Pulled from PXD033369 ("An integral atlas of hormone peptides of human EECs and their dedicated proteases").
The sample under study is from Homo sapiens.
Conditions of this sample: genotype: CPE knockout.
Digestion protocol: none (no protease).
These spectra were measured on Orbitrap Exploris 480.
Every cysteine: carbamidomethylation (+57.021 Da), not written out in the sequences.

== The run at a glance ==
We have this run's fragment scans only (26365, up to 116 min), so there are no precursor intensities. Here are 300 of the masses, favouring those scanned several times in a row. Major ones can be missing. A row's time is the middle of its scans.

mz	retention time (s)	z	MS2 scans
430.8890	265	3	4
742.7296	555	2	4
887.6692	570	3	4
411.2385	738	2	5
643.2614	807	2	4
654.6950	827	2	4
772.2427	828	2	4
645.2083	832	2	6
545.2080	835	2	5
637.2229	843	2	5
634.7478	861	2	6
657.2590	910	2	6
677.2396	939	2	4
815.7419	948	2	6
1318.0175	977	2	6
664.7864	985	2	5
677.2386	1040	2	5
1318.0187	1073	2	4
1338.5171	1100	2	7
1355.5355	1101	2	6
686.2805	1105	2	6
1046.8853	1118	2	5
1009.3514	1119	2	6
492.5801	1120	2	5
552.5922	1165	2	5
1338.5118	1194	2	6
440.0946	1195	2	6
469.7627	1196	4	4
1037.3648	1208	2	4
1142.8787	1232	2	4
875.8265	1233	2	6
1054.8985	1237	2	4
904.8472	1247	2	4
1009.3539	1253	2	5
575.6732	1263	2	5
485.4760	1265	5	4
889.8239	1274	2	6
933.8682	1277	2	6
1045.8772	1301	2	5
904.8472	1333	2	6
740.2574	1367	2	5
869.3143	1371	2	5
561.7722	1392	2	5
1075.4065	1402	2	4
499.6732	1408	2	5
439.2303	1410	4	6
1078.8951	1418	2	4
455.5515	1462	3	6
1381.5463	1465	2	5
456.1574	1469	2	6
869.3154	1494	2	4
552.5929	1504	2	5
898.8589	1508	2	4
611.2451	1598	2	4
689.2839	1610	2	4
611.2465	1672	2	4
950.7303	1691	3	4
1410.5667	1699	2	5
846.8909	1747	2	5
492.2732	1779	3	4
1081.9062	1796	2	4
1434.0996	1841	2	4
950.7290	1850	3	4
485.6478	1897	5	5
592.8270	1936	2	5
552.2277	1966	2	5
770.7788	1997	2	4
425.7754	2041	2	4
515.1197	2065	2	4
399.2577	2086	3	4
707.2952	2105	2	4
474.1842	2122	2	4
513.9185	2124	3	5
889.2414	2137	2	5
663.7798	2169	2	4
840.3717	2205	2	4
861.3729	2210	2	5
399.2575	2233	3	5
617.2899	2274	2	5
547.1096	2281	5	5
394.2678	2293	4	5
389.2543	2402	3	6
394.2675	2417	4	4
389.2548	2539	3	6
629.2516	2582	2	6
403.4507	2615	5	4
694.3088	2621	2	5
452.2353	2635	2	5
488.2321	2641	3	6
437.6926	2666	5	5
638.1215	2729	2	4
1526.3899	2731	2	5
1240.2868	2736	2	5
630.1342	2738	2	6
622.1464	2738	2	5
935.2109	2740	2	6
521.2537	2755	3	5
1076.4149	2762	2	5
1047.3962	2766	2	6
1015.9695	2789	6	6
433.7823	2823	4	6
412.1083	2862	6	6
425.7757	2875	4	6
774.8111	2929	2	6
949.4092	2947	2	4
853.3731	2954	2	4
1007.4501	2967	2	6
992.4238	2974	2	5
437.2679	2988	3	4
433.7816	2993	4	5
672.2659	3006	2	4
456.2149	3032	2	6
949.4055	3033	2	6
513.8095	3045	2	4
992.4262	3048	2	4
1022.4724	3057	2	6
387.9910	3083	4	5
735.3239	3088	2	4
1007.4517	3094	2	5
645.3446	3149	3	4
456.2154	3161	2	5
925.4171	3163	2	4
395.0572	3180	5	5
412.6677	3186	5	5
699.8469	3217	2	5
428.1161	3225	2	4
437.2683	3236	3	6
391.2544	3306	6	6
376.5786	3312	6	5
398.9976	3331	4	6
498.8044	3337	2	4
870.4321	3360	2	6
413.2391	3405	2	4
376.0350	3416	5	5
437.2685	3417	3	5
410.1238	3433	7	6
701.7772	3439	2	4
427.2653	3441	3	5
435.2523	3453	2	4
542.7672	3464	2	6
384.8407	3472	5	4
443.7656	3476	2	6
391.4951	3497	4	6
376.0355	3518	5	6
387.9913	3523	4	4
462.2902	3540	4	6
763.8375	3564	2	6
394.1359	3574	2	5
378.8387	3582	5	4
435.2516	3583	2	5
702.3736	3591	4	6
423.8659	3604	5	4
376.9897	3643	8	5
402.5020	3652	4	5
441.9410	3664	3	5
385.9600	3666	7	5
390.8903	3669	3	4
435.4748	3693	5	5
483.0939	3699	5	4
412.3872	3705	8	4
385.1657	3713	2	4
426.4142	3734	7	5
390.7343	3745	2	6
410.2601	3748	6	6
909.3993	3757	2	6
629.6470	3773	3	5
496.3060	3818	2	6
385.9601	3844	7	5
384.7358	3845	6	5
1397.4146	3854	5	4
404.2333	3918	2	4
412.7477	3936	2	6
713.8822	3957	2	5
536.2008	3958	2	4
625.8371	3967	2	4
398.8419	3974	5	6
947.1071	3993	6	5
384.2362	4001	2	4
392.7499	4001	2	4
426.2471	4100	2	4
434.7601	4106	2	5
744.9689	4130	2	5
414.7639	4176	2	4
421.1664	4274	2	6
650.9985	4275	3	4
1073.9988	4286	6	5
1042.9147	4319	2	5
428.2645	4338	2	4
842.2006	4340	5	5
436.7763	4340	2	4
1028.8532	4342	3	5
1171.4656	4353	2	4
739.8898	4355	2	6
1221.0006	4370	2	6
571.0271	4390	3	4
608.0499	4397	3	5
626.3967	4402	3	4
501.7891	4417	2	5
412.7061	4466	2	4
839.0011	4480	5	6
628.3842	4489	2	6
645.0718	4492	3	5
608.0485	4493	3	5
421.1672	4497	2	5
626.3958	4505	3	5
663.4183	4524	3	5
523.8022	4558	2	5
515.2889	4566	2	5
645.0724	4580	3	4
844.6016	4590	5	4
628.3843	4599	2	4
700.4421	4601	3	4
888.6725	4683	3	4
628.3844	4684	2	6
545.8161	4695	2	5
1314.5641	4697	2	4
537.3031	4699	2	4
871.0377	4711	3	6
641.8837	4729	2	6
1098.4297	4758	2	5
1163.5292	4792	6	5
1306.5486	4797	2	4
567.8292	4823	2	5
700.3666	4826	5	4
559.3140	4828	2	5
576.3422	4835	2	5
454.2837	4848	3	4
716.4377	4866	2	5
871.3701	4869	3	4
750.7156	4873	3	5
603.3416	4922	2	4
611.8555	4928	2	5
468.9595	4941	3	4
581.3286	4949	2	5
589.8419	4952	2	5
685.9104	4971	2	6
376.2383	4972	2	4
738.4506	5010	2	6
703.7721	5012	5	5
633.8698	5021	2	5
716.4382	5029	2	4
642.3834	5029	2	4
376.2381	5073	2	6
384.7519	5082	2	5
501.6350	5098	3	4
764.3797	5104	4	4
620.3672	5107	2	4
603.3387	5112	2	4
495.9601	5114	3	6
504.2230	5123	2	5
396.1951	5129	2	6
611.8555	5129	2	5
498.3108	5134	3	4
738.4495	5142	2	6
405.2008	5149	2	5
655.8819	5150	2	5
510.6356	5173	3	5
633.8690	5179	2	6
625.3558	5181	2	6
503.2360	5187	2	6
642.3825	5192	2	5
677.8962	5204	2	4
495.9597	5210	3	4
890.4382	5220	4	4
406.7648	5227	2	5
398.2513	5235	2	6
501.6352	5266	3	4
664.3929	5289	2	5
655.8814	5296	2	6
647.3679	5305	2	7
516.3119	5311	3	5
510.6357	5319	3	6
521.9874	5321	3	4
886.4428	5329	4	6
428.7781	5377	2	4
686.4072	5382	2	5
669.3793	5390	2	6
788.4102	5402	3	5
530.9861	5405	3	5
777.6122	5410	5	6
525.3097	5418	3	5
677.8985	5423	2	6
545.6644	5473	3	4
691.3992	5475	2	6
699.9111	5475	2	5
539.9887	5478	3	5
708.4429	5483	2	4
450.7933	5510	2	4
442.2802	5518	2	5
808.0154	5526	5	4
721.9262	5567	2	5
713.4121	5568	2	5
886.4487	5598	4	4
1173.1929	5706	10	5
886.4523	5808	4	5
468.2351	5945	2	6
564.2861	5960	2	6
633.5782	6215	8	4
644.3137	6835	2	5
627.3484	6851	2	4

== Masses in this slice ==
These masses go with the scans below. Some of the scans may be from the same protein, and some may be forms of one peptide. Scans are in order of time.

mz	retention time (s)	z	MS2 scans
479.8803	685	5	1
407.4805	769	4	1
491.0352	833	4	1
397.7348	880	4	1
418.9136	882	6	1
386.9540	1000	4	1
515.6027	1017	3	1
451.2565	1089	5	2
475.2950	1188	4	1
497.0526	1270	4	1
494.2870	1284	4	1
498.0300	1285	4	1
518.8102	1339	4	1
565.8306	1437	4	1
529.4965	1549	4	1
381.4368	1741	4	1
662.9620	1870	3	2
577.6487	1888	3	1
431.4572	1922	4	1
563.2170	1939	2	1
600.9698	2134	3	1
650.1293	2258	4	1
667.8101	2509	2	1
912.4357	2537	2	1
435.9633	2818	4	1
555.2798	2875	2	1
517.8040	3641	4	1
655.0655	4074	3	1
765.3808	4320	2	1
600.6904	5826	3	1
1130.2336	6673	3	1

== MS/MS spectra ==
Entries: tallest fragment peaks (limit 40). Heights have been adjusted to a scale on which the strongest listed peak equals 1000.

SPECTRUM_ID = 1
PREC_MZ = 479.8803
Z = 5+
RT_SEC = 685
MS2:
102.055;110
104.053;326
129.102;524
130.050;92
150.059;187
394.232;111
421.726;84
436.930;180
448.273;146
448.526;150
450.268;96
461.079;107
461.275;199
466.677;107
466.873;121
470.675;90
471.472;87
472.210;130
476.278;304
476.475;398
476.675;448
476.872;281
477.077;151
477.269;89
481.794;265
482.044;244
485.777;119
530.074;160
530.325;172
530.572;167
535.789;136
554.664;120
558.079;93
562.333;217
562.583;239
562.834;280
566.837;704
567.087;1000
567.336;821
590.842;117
Possible identities: {"[Acetyl]-SGREGGKKKPLKQPKKQAKEM": "90%"}
Source protein: Translation machinery-associated protein 7 (TMA7, Q9Y2S6)
Interpreted peaks: precursor-NH3⁵⁺ iso1 = 476.675 | precursor-NH3⁵⁺ = 476.475 | imm M = 104.053 | precursor-H2O⁵⁺ = 476.278 | precursor-NH3⁵⁺ iso2 = 476.872 | y(1) = 150.059 | b(12)³⁺ = 436.930 | y(9)-NH3²⁺ = 535.789 | b(4) = 472.210 | b(15)³⁺ = 554.664 | b(9)²⁺ = 485.777 | b(11)²⁺ = 590.842 | b(11)³⁺ = 394.232 | a(1) = 102.055 | b(1) = 130.050 | b(9)-NH3²⁺ = 477.269 | b(8)²⁺ = 421.726

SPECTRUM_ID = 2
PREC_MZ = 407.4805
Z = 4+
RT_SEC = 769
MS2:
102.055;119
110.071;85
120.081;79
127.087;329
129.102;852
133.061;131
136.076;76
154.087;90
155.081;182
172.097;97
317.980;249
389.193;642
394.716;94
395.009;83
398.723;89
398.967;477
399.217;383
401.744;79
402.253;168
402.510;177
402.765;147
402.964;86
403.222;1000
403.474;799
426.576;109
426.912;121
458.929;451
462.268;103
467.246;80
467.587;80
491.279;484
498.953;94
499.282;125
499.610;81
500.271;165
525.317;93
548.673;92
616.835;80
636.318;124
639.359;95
Possible identities: {"KVKFEERYKTGKN": "90%"}
Source protein: Large ribosomal subunit protein eL27 (RPL27, P61353)
Interpreted peaks: precursor-NH3⁴⁺ = 403.222 | precursor-NH3⁴⁺ iso1 = 403.474 | y(12)³⁺ = 500.271 | y(1) = 133.061 | y(10)²⁺ = 636.318 | imm E = 102.055 | b(12)³⁺ = 498.953 | y(11)³⁺ = 467.246 | imm F = 120.081 | imm Y = 136.076

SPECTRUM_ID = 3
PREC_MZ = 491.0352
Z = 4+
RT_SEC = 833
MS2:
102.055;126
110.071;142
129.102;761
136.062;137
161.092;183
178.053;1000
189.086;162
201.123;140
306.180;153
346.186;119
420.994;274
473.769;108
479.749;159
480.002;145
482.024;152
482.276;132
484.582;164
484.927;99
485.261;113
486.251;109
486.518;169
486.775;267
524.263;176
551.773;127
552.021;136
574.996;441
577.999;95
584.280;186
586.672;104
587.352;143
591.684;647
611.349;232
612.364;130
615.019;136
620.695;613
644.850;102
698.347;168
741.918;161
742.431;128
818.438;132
Possible identities: {"TSSSRAVVVKKIETRDGK": "90%"}
Source protein: Keratin, type II cytoskeletal 8 (KRT8, P05787) (or a close relative)
Interpreted peaks: y(1)-H2O = 129.102 | y(16)³⁺ = 591.684 | y(17)³⁺ = 620.695 | precursor-NH3⁴⁺ = 486.775 | a(2) = 161.092 | b(2) = 189.086 | y(10)²⁺ = 587.352 | y(7) = 818.438 | imm E = 102.055 | y(8)²⁺ = 473.769 | b(16)³⁺ = 586.672

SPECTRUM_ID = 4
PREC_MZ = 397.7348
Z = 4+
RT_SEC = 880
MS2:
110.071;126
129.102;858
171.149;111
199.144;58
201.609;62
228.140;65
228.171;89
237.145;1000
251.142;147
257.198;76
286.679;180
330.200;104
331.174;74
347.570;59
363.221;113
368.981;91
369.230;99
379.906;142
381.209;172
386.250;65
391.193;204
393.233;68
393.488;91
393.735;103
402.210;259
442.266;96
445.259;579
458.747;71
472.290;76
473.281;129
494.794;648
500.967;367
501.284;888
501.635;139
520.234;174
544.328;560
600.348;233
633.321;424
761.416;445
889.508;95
Possible identities: {"SSRAVVVKKIETRD": "99%"}
Source protein: Keratin, type II cytoskeletal 8 (KRT8, P05787) (or a close relative)
Interpreted peaks: y(8)²⁺ = 494.794 | y(7)²⁺ = 445.259 | y(9)²⁺ = 544.328 | y(6) = 761.416 | y(5) = 633.321 | y(13)³⁺ = 500.967 | b(4) = 402.210 | b(6) = 600.348 | y(3) = 391.193 | y(4) = 520.234 | y(6)²⁺ = 381.209 | b(5)²⁺ = 251.142 | y(9)³⁺ = 363.221 | internal VV-CO = 171.149 | y(8)³⁺ = 330.200 | y(7) = 889.508 | internal VK = 228.171 | internal KK = 257.198 | b(3) = 331.174 | precursor-H2O⁴⁺ = 393.233 | b(4)²⁺ = 201.609 | internal VV = 199.144

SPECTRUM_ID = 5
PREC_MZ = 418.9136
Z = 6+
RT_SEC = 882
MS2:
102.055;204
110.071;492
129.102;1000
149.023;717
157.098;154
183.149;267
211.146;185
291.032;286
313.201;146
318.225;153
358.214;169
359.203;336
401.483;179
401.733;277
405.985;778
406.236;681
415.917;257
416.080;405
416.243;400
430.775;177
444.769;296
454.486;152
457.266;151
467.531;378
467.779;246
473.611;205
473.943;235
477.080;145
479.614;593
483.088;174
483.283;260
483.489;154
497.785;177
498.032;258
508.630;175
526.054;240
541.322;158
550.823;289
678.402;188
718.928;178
Possible identities: {"PLAKDLLHPSPEEEKRKHKKK": "90%"}
Source protein: Small ribosomal subunit protein eS27 (RPS27, P42677)
Interpreted peaks: y(1)-H2O = 129.102 | y(11)³⁺ = 479.614 | imm H = 110.071 | precursor-NH3⁶⁺ = 416.080 | precursor-NH3⁶⁺ iso1 = 416.243 | b(8)²⁺ = 444.769 | a(2) = 183.149 | precursor-H2O⁶⁺ = 415.917 | imm E = 102.055 | b(2) = 211.146 | y(11)²⁺ = 718.928 | y(12)³⁺ = 508.630 | b(10)³⁺ = 358.214 | y(7)³⁺ = 318.225

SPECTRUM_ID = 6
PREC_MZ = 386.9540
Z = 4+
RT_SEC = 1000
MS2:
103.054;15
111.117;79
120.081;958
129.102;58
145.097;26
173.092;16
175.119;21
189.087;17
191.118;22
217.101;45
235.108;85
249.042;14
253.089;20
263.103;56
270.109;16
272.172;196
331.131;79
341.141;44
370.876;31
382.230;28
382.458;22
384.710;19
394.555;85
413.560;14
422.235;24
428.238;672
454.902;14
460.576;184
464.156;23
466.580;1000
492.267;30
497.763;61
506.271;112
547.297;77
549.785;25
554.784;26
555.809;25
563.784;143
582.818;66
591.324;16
Possible identities: {"FDTAVSRPGRGEPR": "99%"}
Source protein: HLA class I histocompatibility antigen, C alpha chain (HLA-C, P10321)
Interpreted peaks: y(13)³⁺ = 466.580 | imm F = 120.081 | y(12)³⁺ = 428.238 | y(2) = 272.172 | y(9)²⁺ = 506.271 | a(2) = 235.108 | y(11)³⁺ = 394.555 | y(10)-NH3²⁺ = 547.297 | y(11)-NH3²⁺ = 582.818 | y(9)-NH3²⁺ = 497.763 | b(2) = 263.103 | y(10)³⁺ = 370.876 | internal TA-CO = 145.097 | y(10)²⁺ = 555.809 | y(1) = 175.119 | y(7)²⁺ = 384.710 | y(11)²⁺ = 591.324 | internal TA = 173.092

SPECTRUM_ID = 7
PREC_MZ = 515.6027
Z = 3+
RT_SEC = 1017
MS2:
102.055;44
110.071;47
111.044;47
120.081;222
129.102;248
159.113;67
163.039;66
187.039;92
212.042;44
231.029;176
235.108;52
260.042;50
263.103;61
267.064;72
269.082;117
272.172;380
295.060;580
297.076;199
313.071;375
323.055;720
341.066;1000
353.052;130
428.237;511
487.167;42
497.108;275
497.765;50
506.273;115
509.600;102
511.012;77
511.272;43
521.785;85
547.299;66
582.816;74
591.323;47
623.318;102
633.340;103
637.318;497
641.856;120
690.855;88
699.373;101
The same neutral mass as scan 6, in a different charge state and at about the same time. Shared peaks include scan 6's b(2), y(2), y(9)²⁺, y(11)²⁺ and y(12)³⁺.
Possible identities: {"FDTAVSRPGRGEPR": "90%"}
Source protein: HLA class I histocompatibility antigen, C alpha chain (HLA-C, P10321)
Interpreted peaks: y(12)³⁺ = 428.237 | b(12)²⁺ = 637.318 | y(2) = 272.172 | imm F = 120.081 | y(12)²⁺ = 641.856 | y(9)²⁺ = 506.273 | y(12)-NH3²⁺ = 633.340 | precursor-H2O³⁺ = 509.600 | y(13)²⁺ = 699.373 | y(13)-NH3²⁺ = 690.855 | y(11)-NH3²⁺ = 582.816 | y(10)-NH3²⁺ = 547.299 | b(2) = 263.103 | a(2) = 235.108 | y(9)-NH3²⁺ = 497.765 | y(11)²⁺ = 591.323 | imm E = 102.055

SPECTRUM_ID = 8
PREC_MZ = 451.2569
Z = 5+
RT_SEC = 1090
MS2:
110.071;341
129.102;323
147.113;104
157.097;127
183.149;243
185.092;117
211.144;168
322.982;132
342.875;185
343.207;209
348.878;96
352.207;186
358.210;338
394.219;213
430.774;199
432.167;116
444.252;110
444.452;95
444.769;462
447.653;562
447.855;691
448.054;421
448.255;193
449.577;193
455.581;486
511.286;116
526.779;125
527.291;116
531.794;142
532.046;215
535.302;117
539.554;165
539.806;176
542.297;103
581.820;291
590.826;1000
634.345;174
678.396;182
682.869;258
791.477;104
Compared with scan 5, this peptide measures about 256.19 Da lighter. Shared peaks include that scan's b(2), b(8)²⁺ and b(10)³⁺. Moved by the same mass, divided by the ion's charge: scan 5's y(11)²⁺ to 590.826 (y(9)²⁺ here), y(11)³⁺ to 394.219 (y(9)³⁺ here).
Possible identities: {"PLAKDLLHPSPEEEKRKHK": "90%"}
Source protein: Small ribosomal subunit protein eS27 (RPS27, P42677)
Interpreted peaks: y(9)²⁺ = 590.826 | precursor-NH3⁵⁺ = 447.855 | precursor-H2O⁵⁺ = 447.653 | y(11)³⁺ = 455.581 | b(8)²⁺ = 444.769 | precursor-NH3⁵⁺ iso1 = 448.054 | imm H = 110.071 | b(10)³⁺ = 358.210 | y(1)-H2O = 129.102 | y(9)-H2O²⁺ = 581.820 | y(11)²⁺ = 682.869 | a(2) = 183.149 | y(9)³⁺ = 394.219 | precursor-NH3⁵⁺ iso2 = 448.255 | y(10)²⁺ = 634.345 | b(2) = 211.144 | internal PS-CO = 157.097 | internal PS = 185.092 | y(1) = 147.113 | y(8)²⁺ = 542.297

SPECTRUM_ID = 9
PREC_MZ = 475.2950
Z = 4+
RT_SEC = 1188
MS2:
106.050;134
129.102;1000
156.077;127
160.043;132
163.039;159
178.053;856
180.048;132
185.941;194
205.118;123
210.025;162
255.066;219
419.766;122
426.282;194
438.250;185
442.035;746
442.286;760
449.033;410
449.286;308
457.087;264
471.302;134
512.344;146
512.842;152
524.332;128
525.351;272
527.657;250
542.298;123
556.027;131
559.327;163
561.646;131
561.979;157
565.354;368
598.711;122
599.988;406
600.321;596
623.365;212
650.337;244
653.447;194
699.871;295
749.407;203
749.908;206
Possible identities: {"RAVVVKKIETRDGKLVS": "90%"}
Source protein: Keratin, type II cytoskeletal 8 (KRT8, P05787) (or a close relative)
Interpreted peaks: b(15)³⁺ = 565.354 | b(5) = 525.351 | b(14)³⁺ = 527.657 | y(11)²⁺ = 623.365 | b(6) = 653.447 | b(4) = 426.282 | y(8)²⁺ = 438.250 | y(1) = 106.050 | y(2) = 205.118

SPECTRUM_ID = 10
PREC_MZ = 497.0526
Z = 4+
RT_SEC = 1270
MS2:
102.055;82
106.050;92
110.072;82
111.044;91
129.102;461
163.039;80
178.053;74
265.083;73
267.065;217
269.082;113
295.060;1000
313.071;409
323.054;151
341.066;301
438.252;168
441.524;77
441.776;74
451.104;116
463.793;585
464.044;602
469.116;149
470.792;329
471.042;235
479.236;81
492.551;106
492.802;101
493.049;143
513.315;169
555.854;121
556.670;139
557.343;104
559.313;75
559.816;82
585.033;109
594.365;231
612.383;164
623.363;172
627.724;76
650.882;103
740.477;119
Against scan 9, this peptide measures about 87.03 Da heavier. The peaks in common include scan 9's y(1), y(8)²⁺ and y(11)²⁺. Shifted by that mass, divided by the ion's charge: scan 9's b(4) to 513.315 (b(5) here), b(5) to 612.383 (b(6) here), b(6) to 740.477 (b(7) here), b(14)³⁺ to 556.670 (b(15)³⁺ here), b(15)³⁺ to 594.365 (b(16)³⁺ here).
Possible identities: {"SRAVVVKKIETRDGKLVS": "90%"}
Source protein: Keratin, type II cytoskeletal 8 (KRT8, P05787) (or a close relative)
Interpreted peaks: b(16)³⁺ = 594.365 | y(11)²⁺ = 623.363 | b(5) = 513.315 | y(8)²⁺ = 438.252 | b(6) = 612.383 | precursor-H2O⁴⁺ iso2 = 493.049 | b(15)³⁺ = 556.670 | b(10)²⁺ = 555.854 | b(7) = 740.477 | precursor-H2O⁴⁺ = 492.551 | precursor-H2O⁴⁺ iso1 = 492.802 | y(1) = 106.050 | imm E = 102.055 | y(10)²⁺ iso1 = 559.816 | y(10)²⁺ = 559.313

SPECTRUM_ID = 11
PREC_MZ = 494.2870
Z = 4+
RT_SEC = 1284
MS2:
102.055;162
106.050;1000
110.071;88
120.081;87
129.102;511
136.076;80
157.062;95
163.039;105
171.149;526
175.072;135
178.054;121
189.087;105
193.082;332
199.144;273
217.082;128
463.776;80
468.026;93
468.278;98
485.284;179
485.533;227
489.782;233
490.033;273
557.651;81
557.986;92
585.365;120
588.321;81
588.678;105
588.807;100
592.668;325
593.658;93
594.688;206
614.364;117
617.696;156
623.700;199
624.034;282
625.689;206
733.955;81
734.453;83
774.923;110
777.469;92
Possible identities: {"VVVKKIETRDGKLVSESS": "90%"}
Source protein: Keratin, type II cytoskeletal 8 (KRT8, P05787) (or a close relative)
Interpreted peaks: y(1) = 106.050 | a(2) = 171.149 | y(2) = 193.082 | y(16)³⁺ = 592.668 | b(17)³⁺ iso1 = 624.034 | precursor-NH3⁴⁺ = 490.033 | b(2) = 199.144 | precursor-H2O⁴⁺ = 489.782 | y(17)³⁺ = 625.689 | b(16)³⁺ = 594.688 | b(17)³⁺ = 623.700 | imm E = 102.055 | y(2)-H2O = 175.072 | internal SE = 217.082 | y(14)²⁺ = 774.923 | internal SE-CO = 189.087 | b(13)²⁺ iso1 = 734.453 | b(13)²⁺ = 733.955

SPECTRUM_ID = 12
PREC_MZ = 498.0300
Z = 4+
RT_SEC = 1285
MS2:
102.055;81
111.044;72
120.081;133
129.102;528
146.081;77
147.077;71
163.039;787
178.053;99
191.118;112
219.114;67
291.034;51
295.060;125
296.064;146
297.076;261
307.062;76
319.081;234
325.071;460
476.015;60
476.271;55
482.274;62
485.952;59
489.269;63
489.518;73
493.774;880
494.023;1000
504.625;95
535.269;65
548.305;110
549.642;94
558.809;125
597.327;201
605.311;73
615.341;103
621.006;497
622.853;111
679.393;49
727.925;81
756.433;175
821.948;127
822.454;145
Possible identities: {"KAFMGPLKKDRIAKEEGA": "99%"}
Source protein: Large ribosomal subunit protein uL3 (RPL3, P39023)
Interpreted peaks: precursor-NH3⁴⁺ iso1 = 494.023 | precursor-NH3⁴⁺ = 493.774 | y(17)³⁺ = 621.006 | y(16)³⁺ = 597.327 | y(14)²⁺ = 756.433 | y(15)²⁺ iso1 = 822.454 | imm F = 120.081 | y(15)²⁺ = 821.948 | b(10)²⁺ = 558.809 | y(11)²⁺ = 622.853 | y(15)³⁺ = 548.305 | y(14)³⁺ = 504.625 | imm E = 102.055 | y(13)²⁺ = 727.925 | y(2) = 147.077 | b(5) = 535.269 | y(12)²⁺ = 679.393

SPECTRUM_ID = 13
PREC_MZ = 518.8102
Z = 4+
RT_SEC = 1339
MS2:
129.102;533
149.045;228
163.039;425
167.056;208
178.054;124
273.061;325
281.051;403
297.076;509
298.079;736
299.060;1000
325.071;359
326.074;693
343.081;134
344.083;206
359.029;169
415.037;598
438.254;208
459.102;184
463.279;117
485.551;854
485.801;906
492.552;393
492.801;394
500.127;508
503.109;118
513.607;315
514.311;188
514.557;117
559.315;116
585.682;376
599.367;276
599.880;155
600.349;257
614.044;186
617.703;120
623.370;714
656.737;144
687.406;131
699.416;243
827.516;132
Against scan 10, the neutral mass is about 87.03 Da heavier. Shared peaks include scan 10's y(8)²⁺, y(10)²⁺ and y(11)²⁺. Moved by the same mass, divided by the ion's charge: that scan's b(5) to 600.349 (b(6) here), b(6) to 699.416 (b(7) here), b(7) to 827.516 (b(8) here), b(10)²⁺ to 599.367 (b(11)²⁺ here), b(15)³⁺ to 585.682 (b(16)³⁺ here).
Possible identities: {"SSRAVVVKKIETRDGKLVS": "90%"}
Source protein: Keratin, type II cytoskeletal 8 (KRT8, P05787) (or a close relative)
Interpreted peaks: y(11)²⁺ = 623.370 | b(16)³⁺ = 585.682 | b(11)²⁺ = 599.367 | b(6) = 600.349 | b(7) = 699.416 | y(8)²⁺ = 438.254 | precursor-H2O⁴⁺ = 514.311 | b(8) = 827.516 | y(12)²⁺ = 687.406 | precursor-NH3⁴⁺ = 514.557 | y(10)²⁺ = 559.315

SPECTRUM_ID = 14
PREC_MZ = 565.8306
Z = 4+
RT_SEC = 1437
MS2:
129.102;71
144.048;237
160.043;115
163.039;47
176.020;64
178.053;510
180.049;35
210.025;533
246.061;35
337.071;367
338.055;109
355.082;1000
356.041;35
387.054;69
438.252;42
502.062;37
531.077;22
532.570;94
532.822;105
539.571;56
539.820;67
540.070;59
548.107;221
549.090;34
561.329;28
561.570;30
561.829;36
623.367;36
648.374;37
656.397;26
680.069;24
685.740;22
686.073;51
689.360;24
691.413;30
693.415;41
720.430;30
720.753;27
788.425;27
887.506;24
Compared with scan 13, the neutral mass is about 188.08 Da heavier. Recurring here: that scan's y(8)²⁺ and y(11)²⁺. Moved by the same mass, divided by the ion's charge: that scan's b(6) to 788.425 (b(8) here), b(7) to 887.506 (b(9) here), b(11)²⁺ to 693.415 (b(13)²⁺ here), b(16)³⁺ to 648.374 (b(18)³⁺ here).
Possible identities: {"TSSSRAVVVKKIETRDGKLVS": "90%"}
Source protein: Keratin, type II cytoskeletal 8 (KRT8, P05787) (or a close relative)
Interpreted peaks: b(19)³⁺ = 686.073 | y(8)²⁺ = 438.252 | b(13)²⁺ = 693.415 | b(18)³⁺ = 648.374 | y(11)²⁺ = 623.367 | y(20)³⁺ = 720.430 | y(19)³⁺ = 691.413 | precursor-NH3⁴⁺ = 561.570 | precursor-H2O⁴⁺ = 561.329 | b(8) = 788.425 | b(9) = 887.506 | b(7) = 689.360

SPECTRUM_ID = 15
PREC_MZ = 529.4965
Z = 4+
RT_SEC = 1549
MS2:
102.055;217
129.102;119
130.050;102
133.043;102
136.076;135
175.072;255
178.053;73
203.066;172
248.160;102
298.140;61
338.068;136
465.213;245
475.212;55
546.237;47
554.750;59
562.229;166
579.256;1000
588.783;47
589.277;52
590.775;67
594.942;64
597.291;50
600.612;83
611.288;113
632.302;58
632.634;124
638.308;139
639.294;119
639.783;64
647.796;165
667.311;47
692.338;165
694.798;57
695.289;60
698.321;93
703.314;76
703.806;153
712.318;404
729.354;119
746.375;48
Possible identities: {"DSLGREAKCYNELNGCTK": "99%"}
Source protein: Serine protease inhibitor Kazal-type 1 (SPINK1, P00995)
Interpreted peaks: y(5) = 579.256 | b(12)²⁺ = 712.318 | a(2) = 175.072 | y(4) = 465.213 | imm E = 102.055 | b(2) = 203.066 | y(5)-NH3 = 562.229 | y(6) = 692.338 | b(11)²⁺ = 647.796 | b(12)-NH3²⁺ = 703.806 | y(16)³⁺ = 638.308 | imm Y = 136.076 | y(1)-H2O = 129.102 | b(7) = 729.354 | imm C(cam) = 133.043 | y(2) = 248.160 | y(15)³⁺ = 600.612 | b(12)-H2O²⁺ = 703.314 | b(10)²⁺ = 590.775 | b(3)-H2O = 298.140 | b(12)³⁺ = 475.212 | y(17)³⁺ = 667.311

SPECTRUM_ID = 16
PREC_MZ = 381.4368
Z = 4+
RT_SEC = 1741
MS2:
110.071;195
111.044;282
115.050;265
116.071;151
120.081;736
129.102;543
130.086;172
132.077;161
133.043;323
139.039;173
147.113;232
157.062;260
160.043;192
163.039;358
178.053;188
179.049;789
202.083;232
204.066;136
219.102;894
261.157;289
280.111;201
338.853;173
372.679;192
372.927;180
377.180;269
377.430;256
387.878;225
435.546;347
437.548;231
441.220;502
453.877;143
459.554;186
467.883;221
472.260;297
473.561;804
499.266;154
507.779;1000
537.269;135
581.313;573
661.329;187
Possible identities: {"SNCFAIRHFENK": "99%"}
Source protein: Integral membrane protein 2B (ITM2B, Q9Y287)
Interpreted peaks: y(8)²⁺ = 507.779 | imm F = 120.081 | y(9)²⁺ = 581.313 | y(1)-H2O = 129.102 | y(10)³⁺ = 441.220 | imm C(cam) = 133.043 | y(7)²⁺ = 472.260 | y(2) = 261.157 | precursor-NH3⁴⁺ = 377.180 | precursor-NH3⁴⁺ iso1 = 377.430 | y(1) = 147.113 | b(2) = 202.083 | y(9)³⁺ = 387.878 | imm H = 110.071 | y(10)²⁺ = 661.329 | y(8)³⁺ = 338.853 | y(1)-NH3 = 130.086 | y(8)-NH3²⁺ = 499.266 | y(4) = 537.269

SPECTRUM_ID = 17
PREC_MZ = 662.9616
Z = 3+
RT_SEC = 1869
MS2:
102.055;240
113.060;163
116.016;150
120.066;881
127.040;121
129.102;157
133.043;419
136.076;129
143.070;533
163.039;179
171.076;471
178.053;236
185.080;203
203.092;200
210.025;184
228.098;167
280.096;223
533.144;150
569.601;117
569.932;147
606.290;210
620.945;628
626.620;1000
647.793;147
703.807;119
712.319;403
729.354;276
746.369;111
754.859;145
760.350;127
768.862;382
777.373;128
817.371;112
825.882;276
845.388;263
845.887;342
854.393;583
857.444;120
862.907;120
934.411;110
Against scan 15, this peptide measures about 128.09 Da lighter. Shared peaks include scan 15's b(7), b(11)²⁺ and b(12)²⁺. Moved by the same mass: that scan's y(2) to 120.066 (y(1) here).
Possible identities: {"DSLGREAKCYNELNGCT": "99%"}
Source protein: Serine protease inhibitor Kazal-type 1 (SPINK1, P00995)
Interpreted peaks: y(1) = 120.066 | b(15)²⁺ = 854.393 | imm C(cam) = 133.043 | b(12)²⁺ = 712.319 | b(13)²⁺ = 768.862 | b(15)-NH3²⁺ = 845.887 | b(14)²⁺ = 825.882 | b(7) = 729.354 | b(15)-H2O²⁺ = 845.388 | y(1)-H2O = 102.055 | y(2) = 280.096 | b(11)²⁺ = 647.793 | imm Y = 136.076 | b(13)-NH3²⁺ = 760.350 | b(8) = 857.444 | b(12)-NH3²⁺ = 703.807 | b(14)-NH3²⁺ = 817.371 | b(16)²⁺ = 934.411

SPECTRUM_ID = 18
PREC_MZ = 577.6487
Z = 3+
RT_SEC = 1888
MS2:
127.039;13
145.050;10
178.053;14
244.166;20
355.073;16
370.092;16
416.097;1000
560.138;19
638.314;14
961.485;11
Possible identities: {"TRDGKLVSESSDVLPK": "60%"}
Source protein: Keratin, type II cytoskeletal 8 (KRT8, P05787) (or a close relative), if the peptide is right
Interpreted peaks: y(2) = 244.166 | b(12)²⁺ = 638.314 | y(9) = 961.485

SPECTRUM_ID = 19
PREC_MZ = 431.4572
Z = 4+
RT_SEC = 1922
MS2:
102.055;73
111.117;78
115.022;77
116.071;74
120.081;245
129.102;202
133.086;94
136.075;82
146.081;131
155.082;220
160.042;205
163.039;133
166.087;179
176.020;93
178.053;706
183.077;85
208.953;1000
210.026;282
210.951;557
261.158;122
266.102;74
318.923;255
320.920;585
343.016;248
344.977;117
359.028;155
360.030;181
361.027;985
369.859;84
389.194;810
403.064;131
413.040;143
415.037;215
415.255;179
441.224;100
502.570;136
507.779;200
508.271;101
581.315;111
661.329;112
Compared with scan 16, the neutral mass is about 200.08 Da heavier. The peaks in common include that scan's y(2), y(8)²⁺, y(9)²⁺, y(10)²⁺ and y(10)³⁺.
Possible identities: {"EASNCFAIRHFENK": "90%"}
Source protein: Integral membrane protein 2B (ITM2B, Q9Y287)
Interpreted peaks: imm F = 120.081 | y(1)-H2O = 129.102 | y(8)²⁺ = 507.779 | y(2) = 261.158 | y(10)²⁺ = 661.329 | y(9)²⁺ = 581.315 | y(10)³⁺ = 441.224 | b(2)-H2O = 183.077 | a(1) = 102.055

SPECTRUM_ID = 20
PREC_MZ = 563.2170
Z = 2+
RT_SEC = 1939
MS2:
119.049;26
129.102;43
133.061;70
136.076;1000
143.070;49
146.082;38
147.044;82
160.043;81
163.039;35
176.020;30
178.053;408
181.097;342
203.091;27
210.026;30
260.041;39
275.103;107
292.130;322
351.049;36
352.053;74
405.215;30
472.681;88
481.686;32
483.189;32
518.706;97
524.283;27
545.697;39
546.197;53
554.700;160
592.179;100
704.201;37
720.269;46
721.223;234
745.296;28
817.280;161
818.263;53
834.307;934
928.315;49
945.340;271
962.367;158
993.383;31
Possible identities: no confident match

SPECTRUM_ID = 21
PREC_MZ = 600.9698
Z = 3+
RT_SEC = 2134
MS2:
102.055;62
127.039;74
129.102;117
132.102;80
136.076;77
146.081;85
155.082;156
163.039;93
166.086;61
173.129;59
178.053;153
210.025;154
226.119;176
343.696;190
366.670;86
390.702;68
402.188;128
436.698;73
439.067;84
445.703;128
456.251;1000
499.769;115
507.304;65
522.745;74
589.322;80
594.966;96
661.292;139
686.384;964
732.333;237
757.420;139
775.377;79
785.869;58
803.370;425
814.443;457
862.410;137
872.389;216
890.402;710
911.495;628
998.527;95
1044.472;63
Possible identities: {"YRDPEAASPGAPSRDVL": "99%"}
Source protein: Synaptotagmin-7 (SYT7, O43581)
Interpreted peaks: y(9)²⁺ = 456.251 | y(6) = 686.384 | b(8) = 890.402 | y(9) = 911.495 | y(8) = 814.443 | b(7) = 803.370 | b(6) = 732.333 | b(8)-H2O = 872.389 | y(6)²⁺ = 343.696 | internal PGA = 226.119 | internal PG = 155.082 | y(7) = 757.420 | b(5) = 661.292 | a(8) = 862.410 | b(7)²⁺ = 402.188 | b(8)²⁺ = 445.703 | y(10)²⁺ = 499.769 | precursor-H2O³⁺ = 594.966 | y(10) = 998.527 | b(6)²⁺ = 366.670 | y(1) = 132.102 | a(7) = 775.377 | imm Y = 136.076 | b(10)²⁺ = 522.745 | b(8)-H2O²⁺ = 436.698 | b(10) = 1044.472 | imm E = 102.055 | b(15)²⁺ = 785.869

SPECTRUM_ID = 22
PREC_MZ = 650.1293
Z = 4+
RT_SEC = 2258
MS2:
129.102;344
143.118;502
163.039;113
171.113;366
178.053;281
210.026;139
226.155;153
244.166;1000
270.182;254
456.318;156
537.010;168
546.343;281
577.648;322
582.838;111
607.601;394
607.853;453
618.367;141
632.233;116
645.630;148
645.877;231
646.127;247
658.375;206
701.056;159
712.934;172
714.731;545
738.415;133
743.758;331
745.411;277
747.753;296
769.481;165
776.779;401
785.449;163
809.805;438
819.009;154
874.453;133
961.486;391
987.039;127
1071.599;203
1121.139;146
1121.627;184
Possible identities: {"AVVVKKIETRDGKLVSESSDVLPK": "99%"}
Source protein: Keratin, type II cytoskeletal 8 (KRT8, P05787) (or a close relative)
Interpreted peaks: y(2) = 244.166 | b(20)³⁺ = 714.731 | a(2) = 143.118 | y(22)⁴⁺ iso1 = 607.853 | y(22)³⁺ = 809.805 | y(21)³⁺ = 776.779 | y(22)⁴⁺ = 607.601 | y(9) = 961.486 | b(2) = 171.113 | y(1)-H2O = 129.102 | y(20)³⁺ = 743.758 | y(16)³⁺ = 577.648 | b(21)³⁺ = 747.753 | b(15)³⁺ = 546.343 | y(7) = 745.411 | b(3) = 270.182 | precursor-NH3⁴⁺ iso1 = 646.127 | precursor-NH3⁴⁺ = 645.877 | y(6) = 658.375 | b(20)²⁺ = 1071.599 | b(13)²⁺ = 712.934 | b(14)²⁺ = 769.481 | b(22)³⁺ = 785.449 | y(19)³⁺ = 701.056 | y(4) = 456.318 | b(15)²⁺ = 819.009 | y(2)-H2O = 226.155 | precursor-H2O⁴⁺ = 645.630 | b(17)³⁺ = 618.367 | y(8) = 874.453 | y(18)²⁺ = 987.039 | y(21)⁴⁺ = 582.838

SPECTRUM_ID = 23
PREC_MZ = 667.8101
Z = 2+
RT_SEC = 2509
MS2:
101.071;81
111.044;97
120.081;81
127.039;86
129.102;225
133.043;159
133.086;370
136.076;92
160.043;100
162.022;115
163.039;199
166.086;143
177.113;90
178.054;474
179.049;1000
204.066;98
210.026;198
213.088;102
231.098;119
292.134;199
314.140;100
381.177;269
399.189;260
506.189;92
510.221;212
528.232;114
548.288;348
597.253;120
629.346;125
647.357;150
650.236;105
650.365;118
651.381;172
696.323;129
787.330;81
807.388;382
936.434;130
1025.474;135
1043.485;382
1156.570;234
Possible identities: {"[Gln->pyro-Glu]-QSVTECVKQIC": "99%"}
Source protein: Poly(rC)-binding protein 1 (PCBP1, Q15365)
Interpreted peaks: y(1) = 179.049 | y(6) = 807.388 | b(9) = 1043.485 | y(4) = 548.288 | b(4)-H2O = 381.177 | b(4) = 399.189 | b(10) = 1156.570 | b(5)-H2O = 510.221 | y(2) = 292.134 | imm C(cam) = 133.043 | y(5) = 647.357 | b(9)-H2O = 1025.474 | y(7) = 936.434 | internal TE = 231.098 | b(5) = 528.232 | internal TE-H2O = 213.088 | b(7) = 787.330 | imm Q = 101.071

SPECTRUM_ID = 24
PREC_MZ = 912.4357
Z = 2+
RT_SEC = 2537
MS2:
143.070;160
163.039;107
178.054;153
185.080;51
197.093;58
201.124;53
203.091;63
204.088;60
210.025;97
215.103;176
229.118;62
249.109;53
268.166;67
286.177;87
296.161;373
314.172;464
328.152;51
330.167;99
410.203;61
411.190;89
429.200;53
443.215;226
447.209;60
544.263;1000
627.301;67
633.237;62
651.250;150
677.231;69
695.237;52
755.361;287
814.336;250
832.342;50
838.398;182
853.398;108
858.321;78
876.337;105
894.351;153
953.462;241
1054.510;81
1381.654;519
Possible identities: {"[Acetyl]-ATVEPETTPTPNPPTTE": "99%"}
Source protein: Eukaryotic translation initiation factor 4E (EIF4E, P06730)
Interpreted peaks: y(5) = 544.263 | y(13) = 1381.654 | b(3) = 314.172 | b(3)-H2O = 296.161 | y(7) = 755.361 | y(9) = 953.462 | b(4) = 443.215 | y(8)-H2O = 838.398 | b(2) = 215.103 | b(8)-H2O = 853.398 | internal TVE = 330.167 | a(3) = 286.177 | y(10) = 1054.510 | internal PETTPT = 627.301 | internal VE = 229.118 | internal PTPN = 410.203 | y(4) = 447.209 | b(2)-H2O = 197.093 | y(2) = 249.109 | y(4)-H2O = 429.200 | internal TV = 201.124 | internal PET = 328.152

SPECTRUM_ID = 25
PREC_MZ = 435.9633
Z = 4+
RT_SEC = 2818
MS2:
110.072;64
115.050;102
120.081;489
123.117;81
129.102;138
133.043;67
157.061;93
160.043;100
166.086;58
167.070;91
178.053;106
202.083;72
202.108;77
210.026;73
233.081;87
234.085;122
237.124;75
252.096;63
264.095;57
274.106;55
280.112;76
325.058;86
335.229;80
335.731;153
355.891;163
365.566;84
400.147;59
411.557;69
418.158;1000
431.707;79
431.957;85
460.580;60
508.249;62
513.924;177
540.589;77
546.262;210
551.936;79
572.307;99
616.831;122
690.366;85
Relative to scan 16, the neutral mass is about 218.11 Da heavier. Recurring here: that scan's b(2). Shifted by that mass, divided by the ion's charge: that scan's y(8)²⁺ to 616.831 (y(10)²⁺ here), y(8)³⁺ to 411.557 (y(10)³⁺ here), y(9)²⁺ to 690.366 (y(11)²⁺ here), y(9)³⁺ to 460.580 (y(11)³⁺ here), y(10)³⁺ to 513.924 (y(12)³⁺ here).
Possible identities: {"SNCFAIRHFENKFA": "90%"}
Source protein: Integral membrane protein 2B (ITM2B, Q9Y287)
Interpreted peaks: imm F = 120.081 | y(12)³⁺ = 513.924 | y(10)²⁺ = 616.831 | y(9)-H2O²⁺ = 572.307 | y(11)²⁺ = 690.366 | precursor-NH3⁴⁺ iso1 = 431.957 | y(13)³⁺ = 551.936 | precursor-NH3⁴⁺ = 431.707 | y(2) = 237.124 | b(2) = 202.083 | y(10)³⁺ = 411.557 | imm C(cam) = 133.043 | imm H = 110.072 | y(11)³⁺ = 460.580

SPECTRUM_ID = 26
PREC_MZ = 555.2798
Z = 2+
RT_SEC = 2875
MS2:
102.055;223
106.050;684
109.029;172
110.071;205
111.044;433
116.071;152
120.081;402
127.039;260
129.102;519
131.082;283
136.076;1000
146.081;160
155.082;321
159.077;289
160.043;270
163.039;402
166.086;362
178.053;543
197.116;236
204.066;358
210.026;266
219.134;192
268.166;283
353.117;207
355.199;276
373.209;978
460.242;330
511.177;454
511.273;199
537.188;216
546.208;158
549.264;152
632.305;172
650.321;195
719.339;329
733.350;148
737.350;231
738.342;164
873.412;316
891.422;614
Possible identities: {"SAYGGLTSPGLS": "99%"}
Source protein: Keratin, type II cytoskeletal 8 (KRT8, P05787) (or a close relative)
Interpreted peaks: imm Y = 136.076 | y(4) = 373.209 | y(1) = 106.050 | b(10) = 891.422 | y(5) = 460.242 | b(8)-H2O = 719.339 | internal PG = 155.082 | b(10)-H2O = 873.412 | b(2) = 159.077 | a(2) = 131.082 | internal PGL = 268.166 | y(4)-H2O = 355.199 | b(8) = 737.350 | b(7) = 650.321 | y(2) = 219.134 | b(7)-H2O = 632.305 | b(6) = 549.264

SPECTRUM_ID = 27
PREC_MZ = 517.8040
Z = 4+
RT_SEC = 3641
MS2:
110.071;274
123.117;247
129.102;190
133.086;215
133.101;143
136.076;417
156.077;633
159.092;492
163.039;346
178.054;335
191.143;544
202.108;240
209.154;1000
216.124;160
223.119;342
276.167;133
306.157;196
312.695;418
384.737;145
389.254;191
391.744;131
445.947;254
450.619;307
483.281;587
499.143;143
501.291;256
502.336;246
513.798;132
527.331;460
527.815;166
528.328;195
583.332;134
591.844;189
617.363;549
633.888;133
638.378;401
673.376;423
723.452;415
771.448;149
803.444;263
Possible identities: {"SVRLAPVYQKLLERMKH": "90%"}
Source protein: Transforming growth factor-beta-induced protein ig-h3 (TGFBI, Q15582)
Interpreted peaks: y(1) = 156.077 | b(5) = 527.331 | y(10)²⁺ = 673.376 | b(6)²⁺ = 312.695 | imm Y = 136.076 | b(7) = 723.452 | b(16)³⁺ = 638.378 | imm H = 110.071 | y(9)²⁺ = 591.844 | y(8)²⁺ = 527.815 | y(9)-NH3²⁺ = 583.332

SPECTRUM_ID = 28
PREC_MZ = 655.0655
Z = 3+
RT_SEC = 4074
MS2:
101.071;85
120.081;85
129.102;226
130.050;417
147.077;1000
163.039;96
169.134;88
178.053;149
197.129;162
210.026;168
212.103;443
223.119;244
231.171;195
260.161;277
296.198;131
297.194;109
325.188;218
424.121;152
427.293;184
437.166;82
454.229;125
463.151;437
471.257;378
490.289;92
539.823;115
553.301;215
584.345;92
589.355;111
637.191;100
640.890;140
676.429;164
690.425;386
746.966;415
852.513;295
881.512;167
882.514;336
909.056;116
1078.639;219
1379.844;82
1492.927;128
Possible identities: {"NKLLGKVTIAQGGVLPNIQ": "90%"}
Source protein: Histone H2A type 1-D (H2AC7, P20671) (or a close relative)
Interpreted peaks: y(1) = 147.077 | internal PN = 212.103 | y(1)-NH3 = 130.050 | b(15)²⁺ = 746.966 | b(14)²⁺ = 690.425 | y(4) = 471.257 | b(17)²⁺ = 852.513 | y(2) = 260.161 | internal LPN = 325.188 | b(13)²⁺ = 640.890 | b(15) = 1492.927 | y(4)-NH3 = 454.229 | b(18)²⁺ = 909.056 | y(5) = 584.345 | imm Q = 101.071 | b(14) = 1379.844

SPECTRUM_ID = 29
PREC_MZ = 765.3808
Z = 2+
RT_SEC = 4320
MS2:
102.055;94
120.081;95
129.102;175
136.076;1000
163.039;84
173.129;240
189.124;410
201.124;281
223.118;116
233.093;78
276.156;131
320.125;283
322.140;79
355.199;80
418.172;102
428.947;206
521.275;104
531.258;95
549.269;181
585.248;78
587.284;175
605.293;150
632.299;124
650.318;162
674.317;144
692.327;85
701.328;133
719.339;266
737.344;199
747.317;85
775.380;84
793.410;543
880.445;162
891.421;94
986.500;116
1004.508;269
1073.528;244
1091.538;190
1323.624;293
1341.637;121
Compared with scan 26, this peptide measures about 420.20 Da heavier. The peaks in common include that scan's b(6), b(7), b(8) and b(10). Shifted by that mass: that scan's y(4) to 793.410 (y(8) here), y(5) to 880.445 (y(9) here).
Possible identities: {"SAYGGLTSPGLSYSLG": "99%"}
Source protein: Keratin, type II cytoskeletal 8 (KRT8, P05787) (or a close relative)
Interpreted peaks: imm Y = 136.076 | y(8) = 793.410 | y(2) = 189.124 | b(14)-H2O = 1323.624 | internal LS = 201.124 | b(11) = 1004.508 | b(8)-H2O = 719.339 | b(12)-H2O = 1073.528 | internal LS-CO = 173.129 | b(8) = 737.344 | b(12) = 1091.538 | b(6) = 549.269 | y(9) = 880.445 | b(7) = 650.318 | internal PGLSYS = 605.293 | y(3) = 276.156 | b(7)-H2O = 632.299 | b(14) = 1341.637 | b(11)-H2O = 986.500 | a(6) = 521.275 | b(5)-H2O = 418.172 | b(6)-H2O = 531.258 | b(10) = 891.421 | internal SPGL = 355.199 | b(3) = 322.140

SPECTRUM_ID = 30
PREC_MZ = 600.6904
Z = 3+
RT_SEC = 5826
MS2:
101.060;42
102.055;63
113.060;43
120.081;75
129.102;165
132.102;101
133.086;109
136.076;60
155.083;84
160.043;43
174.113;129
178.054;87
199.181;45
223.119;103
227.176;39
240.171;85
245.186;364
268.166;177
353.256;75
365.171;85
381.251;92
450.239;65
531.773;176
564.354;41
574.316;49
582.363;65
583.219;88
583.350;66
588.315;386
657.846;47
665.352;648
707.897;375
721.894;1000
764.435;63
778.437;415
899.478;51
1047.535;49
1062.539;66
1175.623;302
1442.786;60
Possible identities: {"KPPNEPHVYLPGLIIL": "90%"}
Source protein: Tumor necrosis factor receptor superfamily member 11A (TNFRSF11A, Q9Y6Q6)
Interpreted peaks: b(13)²⁺ = 721.894 | b(12)²⁺ = 665.352 | b(14)²⁺ = 778.437 | b(10)²⁺ = 588.315 | y(2) = 245.186 | b(10) = 1175.623 | internal LPG = 268.166 | b(9)²⁺ = 531.773 | y(1) = 132.102 | internal LPGL = 381.251 | internal PG = 155.083 | b(9) = 1062.539 | b(8)²⁺ = 450.239 | imm E = 102.055 | imm Y = 136.076 | b(13) = 1442.786 | b(8) = 899.478 | y(2)-H2O = 227.176

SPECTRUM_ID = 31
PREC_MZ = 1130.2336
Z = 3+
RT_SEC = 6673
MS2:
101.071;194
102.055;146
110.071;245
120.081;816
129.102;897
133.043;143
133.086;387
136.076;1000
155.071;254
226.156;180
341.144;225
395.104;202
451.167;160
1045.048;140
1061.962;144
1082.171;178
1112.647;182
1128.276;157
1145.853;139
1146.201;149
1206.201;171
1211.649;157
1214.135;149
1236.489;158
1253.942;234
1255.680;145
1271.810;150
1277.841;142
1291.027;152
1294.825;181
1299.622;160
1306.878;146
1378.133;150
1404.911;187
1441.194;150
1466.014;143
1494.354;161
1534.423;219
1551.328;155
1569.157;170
Possible identities: unidentified

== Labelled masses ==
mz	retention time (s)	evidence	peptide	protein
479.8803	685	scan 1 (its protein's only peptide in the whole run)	[Acetyl]-SGREGGKKKPLKQPKKQAKEM	TMA7 (rests on one peptide)
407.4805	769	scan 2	KVKFEERYKTGKN	RPL27
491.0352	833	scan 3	TSSSRAVVVKKIETRDGK	KRT8 (or a close relative)
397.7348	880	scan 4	SSRAVVVKKIETRD	KRT8 (or a close relative)
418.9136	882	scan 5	PLAKDLLHPSPEEEKRKHKKK	RPS27
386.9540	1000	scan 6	FDTAVSRPGRGEPR	HLA-C
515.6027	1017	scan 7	FDTAVSRPGRGEPR	HLA-C
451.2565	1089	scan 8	PLAKDLLHPSPEEEKRKHK	RPS27
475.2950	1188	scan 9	RAVVVKKIETRDGKLVS	KRT8 (or a close relative)
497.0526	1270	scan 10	SRAVVVKKIETRDGKLVS	KRT8 (or a close relative)
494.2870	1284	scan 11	VVVKKIETRDGKLVSESS	KRT8 (or a close relative)
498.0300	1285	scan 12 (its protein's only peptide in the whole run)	KAFMGPLKKDRIAKEEGA	RPL3 (rests on one peptide)
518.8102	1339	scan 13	SSRAVVVKKIETRDGKLVS	KRT8 (or a close relative)
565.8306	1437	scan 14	TSSSRAVVVKKIETRDGKLVS	KRT8 (or a close relative)
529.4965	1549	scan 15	DSLGREAKCYNELNGCTK	SPINK1
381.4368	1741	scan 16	SNCFAIRHFENK	ITM2B
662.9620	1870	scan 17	DSLGREAKCYNELNGCT	SPINK1
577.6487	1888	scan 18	TRDGKLVSESSDVLPK (uncertain)	KRT8 (or a close relative), if the peptide is right
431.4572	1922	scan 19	EASNCFAIRHFENK	ITM2B
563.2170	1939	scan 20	unknown	-
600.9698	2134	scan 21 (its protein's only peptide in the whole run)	YRDPEAASPGAPSRDVL	SYT7 (rests on one peptide)
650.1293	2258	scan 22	AVVVKKIETRDGKLVSESSDVLPK	KRT8 (or a close relative)
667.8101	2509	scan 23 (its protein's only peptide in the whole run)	[Gln->pyro-Glu]-QSVTECVKQIC	PCBP1 (rests on one peptide)
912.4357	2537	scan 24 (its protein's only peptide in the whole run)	[Acetyl]-ATVEPETTPTPNPPTTE	EIF4E (rests on one peptide)
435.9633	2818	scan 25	SNCFAIRHFENKFA	ITM2B
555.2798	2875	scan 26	SAYGGLTSPGLS	KRT8 (or a close relative)
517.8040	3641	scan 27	SVRLAPVYQKLLERMKH	TGFBI
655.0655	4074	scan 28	NKLLGKVTIAQGGVLPNIQ	H2AC7 (or a close relative)
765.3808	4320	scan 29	SAYGGLTSPGLSYSLG	KRT8 (or a close relative)
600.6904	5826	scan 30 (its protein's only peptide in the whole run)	KPPNEPHVYLPGLIIL	TNFRSF11A (rests on one peptide)
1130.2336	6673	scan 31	unknown	-

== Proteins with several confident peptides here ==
- Scans 3, 4, 9, 10, 11, 13, 14, 22, 26 and 29: 10 peptides of Keratin, type II cytoskeletal 8 (KRT8, P05787). These scans cover residues 425-440 and 455-483 of its 483 residues. Scan 18 may belong here too.
- Scans 5 and 8: 2 peptides of Small ribosomal subunit protein eS27 (RPS27, P42677). These scans cover residues 2-22 of its 84 residues.
- Scans 15 and 17: 2 peptides of Serine protease inhibitor Kazal-type 1 (SPINK1, P00995). These scans cover residues 24-41 of its 79 residues.
- Scans 16, 19 and 25: 3 peptides of Integral membrane protein 2B (ITM2B, Q9Y287). These scans cover residues 244-259 of its 266 residues.